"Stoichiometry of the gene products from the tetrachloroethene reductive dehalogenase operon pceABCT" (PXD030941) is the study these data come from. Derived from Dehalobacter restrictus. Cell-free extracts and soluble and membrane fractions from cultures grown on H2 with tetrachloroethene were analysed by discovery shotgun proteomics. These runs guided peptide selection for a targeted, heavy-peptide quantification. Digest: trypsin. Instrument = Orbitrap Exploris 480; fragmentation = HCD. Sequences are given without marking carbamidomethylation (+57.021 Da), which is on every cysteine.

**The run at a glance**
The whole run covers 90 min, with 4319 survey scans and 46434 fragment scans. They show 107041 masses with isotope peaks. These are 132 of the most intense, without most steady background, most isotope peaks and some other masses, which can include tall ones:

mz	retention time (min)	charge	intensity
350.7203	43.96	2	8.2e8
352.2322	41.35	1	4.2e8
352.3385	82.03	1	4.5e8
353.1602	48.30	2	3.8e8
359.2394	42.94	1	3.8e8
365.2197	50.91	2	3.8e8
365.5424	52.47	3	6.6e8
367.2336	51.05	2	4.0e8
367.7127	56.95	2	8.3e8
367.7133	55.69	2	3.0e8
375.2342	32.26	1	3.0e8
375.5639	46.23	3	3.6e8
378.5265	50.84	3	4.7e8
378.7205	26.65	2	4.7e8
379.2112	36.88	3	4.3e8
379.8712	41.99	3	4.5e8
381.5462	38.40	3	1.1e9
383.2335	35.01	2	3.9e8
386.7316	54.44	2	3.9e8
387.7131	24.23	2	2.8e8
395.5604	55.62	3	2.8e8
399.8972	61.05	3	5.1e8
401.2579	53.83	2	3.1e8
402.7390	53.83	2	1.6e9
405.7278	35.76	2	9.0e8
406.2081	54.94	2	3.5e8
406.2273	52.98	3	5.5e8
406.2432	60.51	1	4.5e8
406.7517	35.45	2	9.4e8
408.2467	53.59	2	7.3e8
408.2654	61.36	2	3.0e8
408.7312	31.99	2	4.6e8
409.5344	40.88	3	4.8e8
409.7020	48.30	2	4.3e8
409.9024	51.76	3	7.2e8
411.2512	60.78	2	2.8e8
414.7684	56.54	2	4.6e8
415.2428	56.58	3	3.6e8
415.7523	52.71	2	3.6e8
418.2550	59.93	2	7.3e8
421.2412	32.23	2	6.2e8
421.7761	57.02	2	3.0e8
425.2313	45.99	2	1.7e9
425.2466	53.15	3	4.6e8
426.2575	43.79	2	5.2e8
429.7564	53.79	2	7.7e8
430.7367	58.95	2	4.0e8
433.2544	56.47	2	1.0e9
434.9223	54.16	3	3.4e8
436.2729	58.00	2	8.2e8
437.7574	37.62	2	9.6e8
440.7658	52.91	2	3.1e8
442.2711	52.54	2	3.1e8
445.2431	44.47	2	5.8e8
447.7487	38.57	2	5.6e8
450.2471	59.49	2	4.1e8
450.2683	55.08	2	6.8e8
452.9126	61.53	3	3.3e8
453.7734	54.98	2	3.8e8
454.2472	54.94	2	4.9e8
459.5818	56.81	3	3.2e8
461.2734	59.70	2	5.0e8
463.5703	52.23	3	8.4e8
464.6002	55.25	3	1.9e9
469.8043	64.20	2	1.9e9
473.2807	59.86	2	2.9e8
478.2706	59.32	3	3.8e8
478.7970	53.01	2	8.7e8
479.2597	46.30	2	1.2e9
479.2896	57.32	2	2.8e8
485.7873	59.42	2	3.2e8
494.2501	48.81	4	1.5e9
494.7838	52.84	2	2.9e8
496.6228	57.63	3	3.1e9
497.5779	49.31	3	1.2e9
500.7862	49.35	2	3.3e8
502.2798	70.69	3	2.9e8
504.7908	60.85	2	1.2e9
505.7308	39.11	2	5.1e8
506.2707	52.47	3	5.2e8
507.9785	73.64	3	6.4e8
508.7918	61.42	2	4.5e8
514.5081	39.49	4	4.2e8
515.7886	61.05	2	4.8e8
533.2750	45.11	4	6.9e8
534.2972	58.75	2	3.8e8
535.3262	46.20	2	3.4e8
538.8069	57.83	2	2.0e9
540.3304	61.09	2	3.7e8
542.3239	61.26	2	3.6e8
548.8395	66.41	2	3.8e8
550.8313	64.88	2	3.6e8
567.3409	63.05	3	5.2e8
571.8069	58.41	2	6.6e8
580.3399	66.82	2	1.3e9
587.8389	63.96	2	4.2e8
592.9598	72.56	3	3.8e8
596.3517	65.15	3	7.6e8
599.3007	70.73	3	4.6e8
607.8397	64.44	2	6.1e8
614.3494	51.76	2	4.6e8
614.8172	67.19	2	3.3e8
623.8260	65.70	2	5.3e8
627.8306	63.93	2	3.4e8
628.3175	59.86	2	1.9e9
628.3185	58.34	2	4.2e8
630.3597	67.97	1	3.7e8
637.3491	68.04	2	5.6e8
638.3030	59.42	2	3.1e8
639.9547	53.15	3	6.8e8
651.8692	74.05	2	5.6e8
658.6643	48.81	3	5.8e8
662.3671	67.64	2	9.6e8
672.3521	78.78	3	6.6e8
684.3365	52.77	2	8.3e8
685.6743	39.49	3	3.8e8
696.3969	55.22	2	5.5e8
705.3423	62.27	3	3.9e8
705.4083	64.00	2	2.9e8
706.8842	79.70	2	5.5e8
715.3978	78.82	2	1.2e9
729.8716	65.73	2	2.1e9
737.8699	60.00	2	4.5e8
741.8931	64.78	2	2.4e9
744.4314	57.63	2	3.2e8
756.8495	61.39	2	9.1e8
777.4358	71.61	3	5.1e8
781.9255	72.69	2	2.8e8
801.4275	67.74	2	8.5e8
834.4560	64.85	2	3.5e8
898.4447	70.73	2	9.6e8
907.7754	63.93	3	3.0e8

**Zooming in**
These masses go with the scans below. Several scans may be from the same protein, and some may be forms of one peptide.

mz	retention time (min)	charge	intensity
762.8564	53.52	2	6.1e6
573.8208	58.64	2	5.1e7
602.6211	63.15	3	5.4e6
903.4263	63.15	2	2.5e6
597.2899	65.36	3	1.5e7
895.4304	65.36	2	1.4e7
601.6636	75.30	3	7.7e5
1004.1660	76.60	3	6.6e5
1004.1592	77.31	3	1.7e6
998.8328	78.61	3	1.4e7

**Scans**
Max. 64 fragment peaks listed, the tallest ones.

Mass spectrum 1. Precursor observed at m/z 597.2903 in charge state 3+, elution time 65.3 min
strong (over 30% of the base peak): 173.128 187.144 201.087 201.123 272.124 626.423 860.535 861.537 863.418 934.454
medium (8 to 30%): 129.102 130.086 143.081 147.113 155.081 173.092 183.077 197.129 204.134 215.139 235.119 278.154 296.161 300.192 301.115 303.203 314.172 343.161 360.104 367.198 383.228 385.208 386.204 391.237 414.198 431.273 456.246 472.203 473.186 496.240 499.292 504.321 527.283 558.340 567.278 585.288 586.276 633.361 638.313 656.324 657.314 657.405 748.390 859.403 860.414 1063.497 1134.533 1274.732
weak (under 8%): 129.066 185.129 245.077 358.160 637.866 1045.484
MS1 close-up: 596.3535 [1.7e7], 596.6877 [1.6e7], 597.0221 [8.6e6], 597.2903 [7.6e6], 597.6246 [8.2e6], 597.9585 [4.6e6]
Candidate: EALAEAAAEADDELLMK
Est. probability: 99%
From: Elongation factor G (GQ588_08695, A0A857DHC2)
Fragment ions: 129.102 y1-H2O+ | 130.086 y1-NH3+ | 147.113 y1+ | 173.092 a2+ | 183.077 b2-H2O+ | 201.087 b2+ | 272.124 int(AEA) | 278.154 y2+ | 296.161 b3-H2O+ | 314.172 b3+ | 343.161 int(AEAA) | 358.160 int(DEL) | 360.104 int(DDE) | 367.198 b4-H2O+ | 385.208 b4+ | 391.237 y3+ | 473.186 int(DDEL) | 496.240 b5-H2O+ | 504.321 y4+ | 567.278 b6-H2O+ | 585.288 b6+ | 633.361 y5+ | 638.313 b7-H2O+ | 656.324 b7+ | 748.390 y6+ | 863.418 y7+ | 934.454 y8+ | 1045.484 y9-H2O+ | 1063.497 y9+ | 1134.533 y10+

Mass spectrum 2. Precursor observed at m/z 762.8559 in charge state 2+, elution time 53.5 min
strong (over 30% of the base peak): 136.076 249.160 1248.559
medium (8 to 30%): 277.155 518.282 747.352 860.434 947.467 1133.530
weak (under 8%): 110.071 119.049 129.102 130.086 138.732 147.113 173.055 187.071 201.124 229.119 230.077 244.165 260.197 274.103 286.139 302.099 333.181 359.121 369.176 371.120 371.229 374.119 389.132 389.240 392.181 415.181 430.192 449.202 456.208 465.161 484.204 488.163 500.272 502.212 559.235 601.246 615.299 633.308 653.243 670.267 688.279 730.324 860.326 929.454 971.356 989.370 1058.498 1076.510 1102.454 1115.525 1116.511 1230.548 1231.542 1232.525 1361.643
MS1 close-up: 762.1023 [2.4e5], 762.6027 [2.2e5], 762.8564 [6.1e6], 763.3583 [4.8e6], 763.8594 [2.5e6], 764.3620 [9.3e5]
Candidate: YLDGESLNDEELK
Est. probability: 99%
From: Elongation factor G (GQ588_08695, A0A857DHC2)
Fragment ions: 129.102 y1-H2O+ | 130.086 y1-NH3+ | 136.076 immonium Y | 147.113 y1+ | 173.055 int(DG) | 187.071 int(GE) | 201.124 int(SL) | 229.119 int(LD) | 230.077 int(ND) | 249.160 a2+ | 260.197 y2+ | 274.103 int(GES) | 277.155 b2+ | 286.139 int(LDG) | 302.099 int(DGE) | 359.121 int(NDE) | 371.229 y3-H2O+ | 374.119 int(DEE) | 389.132 int(DGES) | 389.240 y3+ | 392.181 b3+ | 415.181 int(LDGE) | 430.192 int(SLND) | 449.202 b4+ | 488.163 int(NDEE) | 500.272 y4-H2O+ | 518.282 y4+ | 615.299 y5-H2O+ | 633.308 y5+ | 730.324 y6-NH3+ | 747.352 y6+ | 860.434 y7+ | 929.454 y8-H2O+ | 947.467 y8+ | 1058.498 y9-H2O+ | 1076.510 y9+ | 1115.525 y10-H2O+ | 1116.511 y10-NH3+ | 1133.530 y10+ | 1230.548 y11-H2O+ | 1231.542 y11-NH3+ | 1248.559 y11+ | 1361.643 y12+

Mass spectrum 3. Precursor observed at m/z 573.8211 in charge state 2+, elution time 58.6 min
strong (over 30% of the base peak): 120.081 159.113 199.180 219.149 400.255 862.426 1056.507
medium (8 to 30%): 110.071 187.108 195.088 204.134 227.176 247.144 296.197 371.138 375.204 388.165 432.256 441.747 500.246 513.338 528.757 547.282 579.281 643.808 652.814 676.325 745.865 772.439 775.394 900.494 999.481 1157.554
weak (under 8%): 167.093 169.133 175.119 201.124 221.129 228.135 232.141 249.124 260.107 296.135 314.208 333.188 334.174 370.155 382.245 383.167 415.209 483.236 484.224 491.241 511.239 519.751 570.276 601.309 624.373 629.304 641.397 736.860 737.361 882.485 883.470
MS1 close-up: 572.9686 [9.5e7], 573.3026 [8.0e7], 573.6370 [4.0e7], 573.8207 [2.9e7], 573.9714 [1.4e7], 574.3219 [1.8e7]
Candidate: FVQMQIPVGK
Est. probability: 99%
From: Elongation factor G (GQ588_08695, A0A857DHC2)
Fragment ions: 120.081 immonium F | 187.108 y2-NH3+ | 204.134 y2+ | 219.149 a2+ | 247.144 b2+ | 375.204 b3+ | 382.245 y4-H2O+ | 388.165 int(QMQ) | 400.255 y4+ | 513.338 y5+ | 624.373 y6-NH3+ | 641.397 y6+ | 772.439 y7+ | 883.470 y8-NH3+ | 900.494 y8+

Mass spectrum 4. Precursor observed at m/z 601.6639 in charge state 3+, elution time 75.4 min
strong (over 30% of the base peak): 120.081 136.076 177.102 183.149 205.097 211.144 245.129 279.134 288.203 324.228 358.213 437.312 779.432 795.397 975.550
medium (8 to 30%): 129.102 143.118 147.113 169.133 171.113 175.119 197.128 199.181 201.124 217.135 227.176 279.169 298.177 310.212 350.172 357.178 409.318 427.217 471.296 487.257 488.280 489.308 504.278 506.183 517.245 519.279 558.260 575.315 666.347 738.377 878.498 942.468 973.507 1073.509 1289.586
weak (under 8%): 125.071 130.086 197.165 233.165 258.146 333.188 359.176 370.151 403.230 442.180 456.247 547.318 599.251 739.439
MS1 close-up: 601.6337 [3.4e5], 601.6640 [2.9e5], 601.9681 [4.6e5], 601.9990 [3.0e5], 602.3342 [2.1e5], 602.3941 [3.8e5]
Candidate: GLAQN(+0.98)MIVPVLFGSVEK
Est. probability: 60%
Other candidates: GLAQ(+0.98)NMIVPVLFGSVEK (30%)
From: Elongation factor G (GQ588_08695, A0A857DHC2)
Fragment ions for the leading candidate: 120.081 immonium F | 129.102 y1-H2O+ | 130.086 y1-NH3+ | 143.118 a2+ | 147.113 y1+ | 171.113 b2+ | 258.146 y2-H2O+ | 310.212 int(IVP) | 488.280 y9++ | 519.279 y5+ | 599.251 b6-NH3+ | 666.347 y6+ | 779.432 y7+ | 878.498 y8+ | 975.550 y9+

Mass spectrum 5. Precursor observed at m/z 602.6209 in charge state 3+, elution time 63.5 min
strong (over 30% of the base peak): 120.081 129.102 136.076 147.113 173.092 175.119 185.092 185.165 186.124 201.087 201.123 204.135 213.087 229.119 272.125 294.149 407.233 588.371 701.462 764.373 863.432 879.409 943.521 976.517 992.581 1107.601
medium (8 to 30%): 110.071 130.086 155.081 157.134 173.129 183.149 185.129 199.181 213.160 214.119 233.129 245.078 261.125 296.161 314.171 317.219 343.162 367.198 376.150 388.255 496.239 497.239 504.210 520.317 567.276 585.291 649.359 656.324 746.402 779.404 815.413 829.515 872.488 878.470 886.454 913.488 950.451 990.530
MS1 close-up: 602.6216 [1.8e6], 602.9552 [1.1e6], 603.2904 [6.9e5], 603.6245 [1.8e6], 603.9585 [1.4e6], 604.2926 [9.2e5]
Against scan 1, this peptide measures about 15.99 Da heavier. Recurring here: scan 1's b2+, b3+, b6+, b7+ and y1+. Moved by the same mass: that scan's y2+ to 294.149, y3+ to 407.233, y4+ to 520.317, y5+ to 649.359, y7+ to 879.409.
Candidate: EALAEAAAEADDELLM(+15.99)K
Est. probability: 99%
From: Elongation factor G (GQ588_08695, A0A857DHC2)
Fragment ions: 129.102 y1-H2O+ | 130.086 y1-NH3+ | 147.113 y1+ | 173.092 a2+ | 201.087 b2+ | 214.119 int(AAA) | 272.125 int(AEA) | 294.149 y2+ | 296.161 b3-H2O+ | 314.171 b3+ | 343.162 int(AEAA) | 367.198 b4-H2O+ | 407.233 y3+ | 496.239 b5-H2O+ | 520.317 y4+ | 567.276 b6-H2O+ | 585.291 b6+ | 649.359 y5+ | 656.324 b7+ | 815.413 y7-CH4SO+ | 879.409 y7+ | 886.454 y8-CH4SO+ | 950.451 y8+

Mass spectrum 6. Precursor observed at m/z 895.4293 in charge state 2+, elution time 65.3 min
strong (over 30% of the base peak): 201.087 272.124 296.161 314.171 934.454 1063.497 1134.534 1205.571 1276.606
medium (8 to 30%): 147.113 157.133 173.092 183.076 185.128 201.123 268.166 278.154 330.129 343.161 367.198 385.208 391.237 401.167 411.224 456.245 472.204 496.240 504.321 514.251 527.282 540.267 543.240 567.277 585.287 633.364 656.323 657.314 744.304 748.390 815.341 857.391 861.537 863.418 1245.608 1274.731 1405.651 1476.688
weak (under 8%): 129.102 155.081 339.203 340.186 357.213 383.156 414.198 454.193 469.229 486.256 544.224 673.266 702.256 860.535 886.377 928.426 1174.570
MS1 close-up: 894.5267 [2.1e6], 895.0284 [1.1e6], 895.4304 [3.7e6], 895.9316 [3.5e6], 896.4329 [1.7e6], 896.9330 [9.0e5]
Same neutral mass as scan 1, in a different charge state and at about the same time. Recurring here: that scan's y3+, y4+, y5+, y6+, y7+, y8+, y9+ and y10+.
Candidate: EALAEAAAEADDELLMK
Est. probability: 99%
From: Elongation factor G (GQ588_08695, A0A857DHC2)
Fragment ions: 129.102 y1-H2O+ | 147.113 y1+ | 157.133 int(AL-CO) | 173.092 a2+ | 183.076 b2-H2O+ | 185.128 int(AL) | 201.087 b2+ | 272.124 int(AEA) | 278.154 y2+ | 296.161 b3-H2O+ | 314.171 b3+ | 343.161 int(AEAA) | 357.213 a4+ | 367.198 b4-H2O+ | 385.208 b4+ | 391.237 y3+ | 486.256 a5+ | 496.240 b5-H2O+ | 504.321 y4+ | 514.251 b5+ | 567.277 b6-H2O+ | 585.287 b6+ | 633.364 y5+ | 656.323 b7+ | 748.390 y6+ | 863.418 y7+ | 934.454 y8+ | 1063.497 y9+ | 1134.534 y10+ | 1205.571 y11+ | 1276.606 y12+ | 1405.651 y13+ | 1476.688 y14+

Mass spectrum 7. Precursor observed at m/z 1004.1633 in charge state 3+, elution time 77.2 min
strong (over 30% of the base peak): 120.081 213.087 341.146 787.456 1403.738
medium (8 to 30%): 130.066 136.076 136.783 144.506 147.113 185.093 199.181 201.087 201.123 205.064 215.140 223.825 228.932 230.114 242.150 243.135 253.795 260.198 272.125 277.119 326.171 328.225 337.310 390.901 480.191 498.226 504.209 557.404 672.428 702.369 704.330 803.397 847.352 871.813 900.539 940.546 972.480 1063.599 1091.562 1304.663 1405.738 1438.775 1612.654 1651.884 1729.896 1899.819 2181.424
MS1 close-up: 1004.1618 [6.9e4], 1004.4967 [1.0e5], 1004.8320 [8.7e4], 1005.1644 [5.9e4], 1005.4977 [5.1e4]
Candidate: EAAFEGVVGM(+15.99)FQPDIPDQYIDDIAILK
Est. probability: 90%
From: Elongation factor G (GQ588_08695, A0A857DHC2)
Fragment ions: 120.081 immonium F | 136.076 immonium Y | 147.113 y1+ | 201.087 b2+ | 260.198 y2+ | 272.125 b3+ | 326.171 int(PDI) | 341.146 int(QPD) | 480.191 int(GM(+15.99)FQ) | 504.209 int(PDQY) | 557.404 y5+ | 672.428 y6+ | 702.369 y12++ | 704.330 b7+ | 787.456 y7+ | 803.397 b8+ | 900.539 y8+ | 1063.599 y9+ | 1403.738 y12+

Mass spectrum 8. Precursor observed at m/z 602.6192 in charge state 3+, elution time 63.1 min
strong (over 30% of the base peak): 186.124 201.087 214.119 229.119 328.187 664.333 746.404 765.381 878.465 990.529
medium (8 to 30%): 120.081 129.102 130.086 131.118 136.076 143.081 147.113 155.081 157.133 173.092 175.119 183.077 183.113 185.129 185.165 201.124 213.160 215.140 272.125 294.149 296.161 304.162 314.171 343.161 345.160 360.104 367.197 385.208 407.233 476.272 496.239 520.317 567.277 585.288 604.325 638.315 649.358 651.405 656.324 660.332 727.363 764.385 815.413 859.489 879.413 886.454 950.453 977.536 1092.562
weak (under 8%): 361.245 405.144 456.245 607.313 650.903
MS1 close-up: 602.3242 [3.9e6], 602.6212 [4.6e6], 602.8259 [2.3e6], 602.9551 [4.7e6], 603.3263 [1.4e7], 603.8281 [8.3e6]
Same precursor as scan 5 and at about the same time. Shared peaks include that scan's b7+, y1+, y2+, y3+, y4+, y5+, y7+ and y8+.
Candidate: EALAEAAAEADDELLM(+15.99)K
Est. probability: 99%
From: Elongation factor G (GQ588_08695, A0A857DHC2)
Fragment ions: 129.102 y1-H2O+ | 130.086 y1-NH3+ | 147.113 y1+ | 173.092 a2+ | 183.077 b2-H2O+ | 201.087 b2+ | 214.119 int(AAA) | 272.125 int(AEA) | 294.149 y2+ | 296.161 b3-H2O+ | 314.171 b3+ | 343.161 int(AEAA) | 360.104 int(DDE) | 367.197 b4-H2O+ | 385.208 b4+ | 407.233 y3+ | 496.239 b5-H2O+ | 520.317 y4+ | 567.277 b6-H2O+ | 585.288 b6+ | 638.315 b7-H2O+ | 649.358 y5+ | 656.324 b7+ | 727.363 b8+ | 764.385 y6+ | 815.413 y7-CH4SO+ | 879.413 y7+ | 886.454 y8-CH4SO+ | 950.453 y8+
Probable second peptide in the scan: LDVLTGMDTLK [z=2] - 229.119 b2+ | 328.187 b3+ | 361.245 y3+ | 476.272 y4+ | 607.313 y5+ | 664.333 y6+ | 765.381 y7+ | 878.465 y8+ | 977.536 y9+ | 1092.562 y10+

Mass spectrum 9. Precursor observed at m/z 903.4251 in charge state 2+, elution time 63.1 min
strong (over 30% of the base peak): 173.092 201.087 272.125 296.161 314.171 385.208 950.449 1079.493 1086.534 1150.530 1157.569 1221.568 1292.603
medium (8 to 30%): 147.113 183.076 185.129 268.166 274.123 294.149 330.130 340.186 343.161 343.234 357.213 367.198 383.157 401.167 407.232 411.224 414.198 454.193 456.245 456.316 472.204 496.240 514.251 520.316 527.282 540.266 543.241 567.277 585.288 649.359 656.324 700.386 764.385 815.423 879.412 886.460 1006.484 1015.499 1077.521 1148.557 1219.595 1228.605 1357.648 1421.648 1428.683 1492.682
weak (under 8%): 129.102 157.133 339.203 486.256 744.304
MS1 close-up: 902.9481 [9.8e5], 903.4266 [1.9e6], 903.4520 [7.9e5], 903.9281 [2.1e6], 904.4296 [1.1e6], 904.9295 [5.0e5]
The same neutral mass as scan 8, at another charge and at about the same time. Recurring here: that scan's y1+, y2+, y3+, y4+, y5+, y6+, y7+ and y8+.
Candidate: EALAEAAAEADDELLM(+15.99)K
Est. probability: 99%
From: Elongation factor G (GQ588_08695, A0A857DHC2)
Fragment ions: 129.102 y1-H2O+ | 147.113 y1+ | 157.133 int(AL-CO) | 173.092 a2+ | 183.076 b2-H2O+ | 185.129 int(AL) | 201.087 b2+ | 272.125 int(AEA) | 294.149 y2+ | 296.161 b3-H2O+ | 314.171 b3+ | 343.161 int(AEAA) | 343.234 y3-CH4SO+ | 357.213 a4+ | 367.198 b4-H2O+ | 385.208 b4+ | 407.232 y3+ | 456.316 y4-CH4SO+ | 486.256 a5+ | 496.240 b5-H2O+ | 514.251 b5+ | 520.316 y4+ | 567.277 b6-H2O+ | 585.288 b6+ | 649.359 y5+ | 656.324 b7+ | 700.386 y6-CH4SO+ | 764.385 y6+ | 879.412 y7+ | 950.449 y8+ | 1015.499 y9-CH4SO+ | 1079.493 y9+ | 1086.534 y10-CH4SO+ | 1150.530 y10+ | 1157.569 y11-CH4SO+ | 1221.568 y11+ | 1228.605 y12-CH4SO+ | 1292.603 y12+ | 1357.648 y13-CH4SO+ | 1421.648 y13+ | 1428.683 y14-CH4SO+ | 1492.682 y14+

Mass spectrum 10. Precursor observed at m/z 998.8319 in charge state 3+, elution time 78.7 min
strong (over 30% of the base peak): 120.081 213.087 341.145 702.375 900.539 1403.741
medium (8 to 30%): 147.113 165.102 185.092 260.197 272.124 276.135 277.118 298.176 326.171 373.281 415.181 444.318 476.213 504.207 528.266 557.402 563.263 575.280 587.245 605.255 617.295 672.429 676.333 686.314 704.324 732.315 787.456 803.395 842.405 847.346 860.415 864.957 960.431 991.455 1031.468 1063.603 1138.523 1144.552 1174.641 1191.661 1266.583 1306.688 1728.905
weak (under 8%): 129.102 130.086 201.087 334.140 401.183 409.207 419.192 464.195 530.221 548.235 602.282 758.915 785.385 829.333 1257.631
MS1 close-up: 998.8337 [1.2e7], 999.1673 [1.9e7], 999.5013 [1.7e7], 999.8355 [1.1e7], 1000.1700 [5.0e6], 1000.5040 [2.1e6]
Against scan 7, the neutral mass is about 15.99 Da lighter. Shared peaks include that scan's y2+, y5+, y6+, y7+, y8+, y9+, y12+ and y12++.
Candidate: EAAFEGVVGMFQPDIPDQYIDDIAILK
Est. probability: 99%
From: Elongation factor G (GQ588_08695, A0A857DHC2)
Fragment ions: 120.081 immonium F | 129.102 y1-H2O+ | 130.086 y1-NH3+ | 147.113 y1+ | 185.092 int(PD-CO) | 201.087 b2+ | 213.087 int(PD) | 260.197 y2+ | 272.124 b3+ | 276.135 int(FQ) | 277.118 int(FE) | 326.171 int(PDI) | 334.140 int(FEG) | 341.145 int(QPD) | 373.281 y3+ | 401.183 b4-H2O+ | 415.181 int(DDIA) | 419.192 b4+ | 444.318 y4+ | 464.195 int(GMFQ) | 504.207 int(PDQY) | 530.221 b5-H2O+ | 548.235 b5+ | 557.402 y5+ | 587.245 b6-H2O+ | 605.255 b6+ | 617.295 int(PDQYI) | 672.429 y6+ | 676.333 a7+ | 686.314 b7-H2O+ | 702.375 y12++ | 704.324 b7+ | 732.315 int(PDQYID) | 758.915 y13++ | 785.385 b8-H2O+ | 787.456 y7+ | 803.395 b8+ | 842.405 b9-H2O+ | 860.415 b9+ | 864.957 y15++ | 900.539 y8+ | 991.455 b10+ | 1063.603 y9+ | 1138.523 b11+ | 1174.641 y10-NH3+ | 1191.661 y10+ | 1266.583 b12+ | 1306.688 y11+ | 1403.741 y12+ | 1728.905 y15+

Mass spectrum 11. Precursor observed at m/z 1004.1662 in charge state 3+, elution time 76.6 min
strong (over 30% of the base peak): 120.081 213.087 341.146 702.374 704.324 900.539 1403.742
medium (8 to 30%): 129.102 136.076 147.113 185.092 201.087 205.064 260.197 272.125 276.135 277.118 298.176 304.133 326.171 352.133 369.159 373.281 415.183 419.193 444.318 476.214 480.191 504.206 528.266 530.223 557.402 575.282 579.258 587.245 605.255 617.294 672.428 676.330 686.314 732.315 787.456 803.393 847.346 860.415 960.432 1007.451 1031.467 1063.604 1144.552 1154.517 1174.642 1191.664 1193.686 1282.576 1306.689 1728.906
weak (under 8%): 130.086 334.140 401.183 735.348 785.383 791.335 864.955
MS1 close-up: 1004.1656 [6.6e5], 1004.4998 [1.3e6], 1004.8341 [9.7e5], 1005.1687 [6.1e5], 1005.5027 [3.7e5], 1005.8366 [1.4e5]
The same precursor as scan 7. Recurring here: scan 7's y2+, y5+, y6+, y7+, y8+, y9+, y12+ and y12++.
Candidate: EAAFEGVVGM(+15.99)FQPDIPDQYIDDIAILK
Est. probability: 99%
From: Elongation factor G (GQ588_08695, A0A857DHC2)
Fragment ions: 120.081 immonium F | 129.102 y1-H2O+ | 130.086 y1-NH3+ | 136.076 immonium Y | 147.113 y1+ | 185.092 int(PD-CO) | 201.087 b2+ | 205.064 int(GM(+15.99)) | 213.087 int(PD) | 260.197 y2+ | 272.125 b3+ | 276.135 int(FQ) | 277.118 int(FE) | 304.133 int(VGM(+15.99)) | 326.171 int(PDI) | 334.140 int(FEG) | 341.146 int(QPD) | 352.133 int(GM(+15.99)F) | 373.281 y3+ | 401.183 b4-H2O+ | 415.183 int(DDIA) | 419.193 b4+ | 444.318 y4+ | 480.191 int(GM(+15.99)FQ) | 504.206 int(PDQY) | 530.223 b5-H2O+ | 557.402 y5+ | 587.245 b6-H2O+ | 605.255 b6+ | 617.294 int(PDQYI) | 672.428 y6+ | 676.330 a7+ | 686.314 b7-H2O+ | 702.374 y12++ | 704.324 b7+ | 732.315 int(PDQYID) | 785.383 b8-H2O+ | 787.456 y7+ | 803.393 b8+ | 860.415 b9+ | 864.955 y15++ | 900.539 y8+ | 1007.451 b10+ | 1063.604 y9+ | 1154.517 b11+ | 1174.642 y10-NH3+ | 1191.664 y10+ | 1282.576 b12+ | 1306.689 y11+ | 1403.742 y12+ | 1728.906 y15+

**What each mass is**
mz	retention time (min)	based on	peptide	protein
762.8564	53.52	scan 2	YLDGESLNDEELK	Elongation factor G (A0A857DHC2)
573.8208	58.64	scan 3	FVQMQIPVGK	Elongation factor G (A0A857DHC2)
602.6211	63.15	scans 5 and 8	EALAEAAAEADDELLM(+15.99)K	Elongation factor G (A0A857DHC2)
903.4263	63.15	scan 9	EALAEAAAEADDELLM(+15.99)K	Elongation factor G (A0A857DHC2)
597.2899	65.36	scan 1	EALAEAAAEADDELLMK	Elongation factor G (A0A857DHC2)
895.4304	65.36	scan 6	EALAEAAAEADDELLMK	Elongation factor G (A0A857DHC2)
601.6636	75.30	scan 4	GLAQN(+0.98)MIVPVLFGSVEK (uncertain)	Elongation factor G (A0A857DHC2)
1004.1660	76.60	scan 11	EAAFEGVVGM(+15.99)FQPDIPDQYIDDIAILK	Elongation factor G (A0A857DHC2)
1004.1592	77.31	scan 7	EAAFEGVVGM(+15.99)FQPDIPDQYIDDIAILK	Elongation factor G (A0A857DHC2)
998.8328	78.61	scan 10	EAAFEGVVGMFQPDIPDQYIDDIAILK	Elongation factor G (A0A857DHC2)

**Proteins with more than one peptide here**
- Scans 1, 2, 3, 4, 5, 6, 7, 8, 9, 10 and 11: 5 peptides of Elongation factor G (GQ588_08695, A0A857DHC2). These scans cover residues 159-225 and 231-247 of its 659 residues.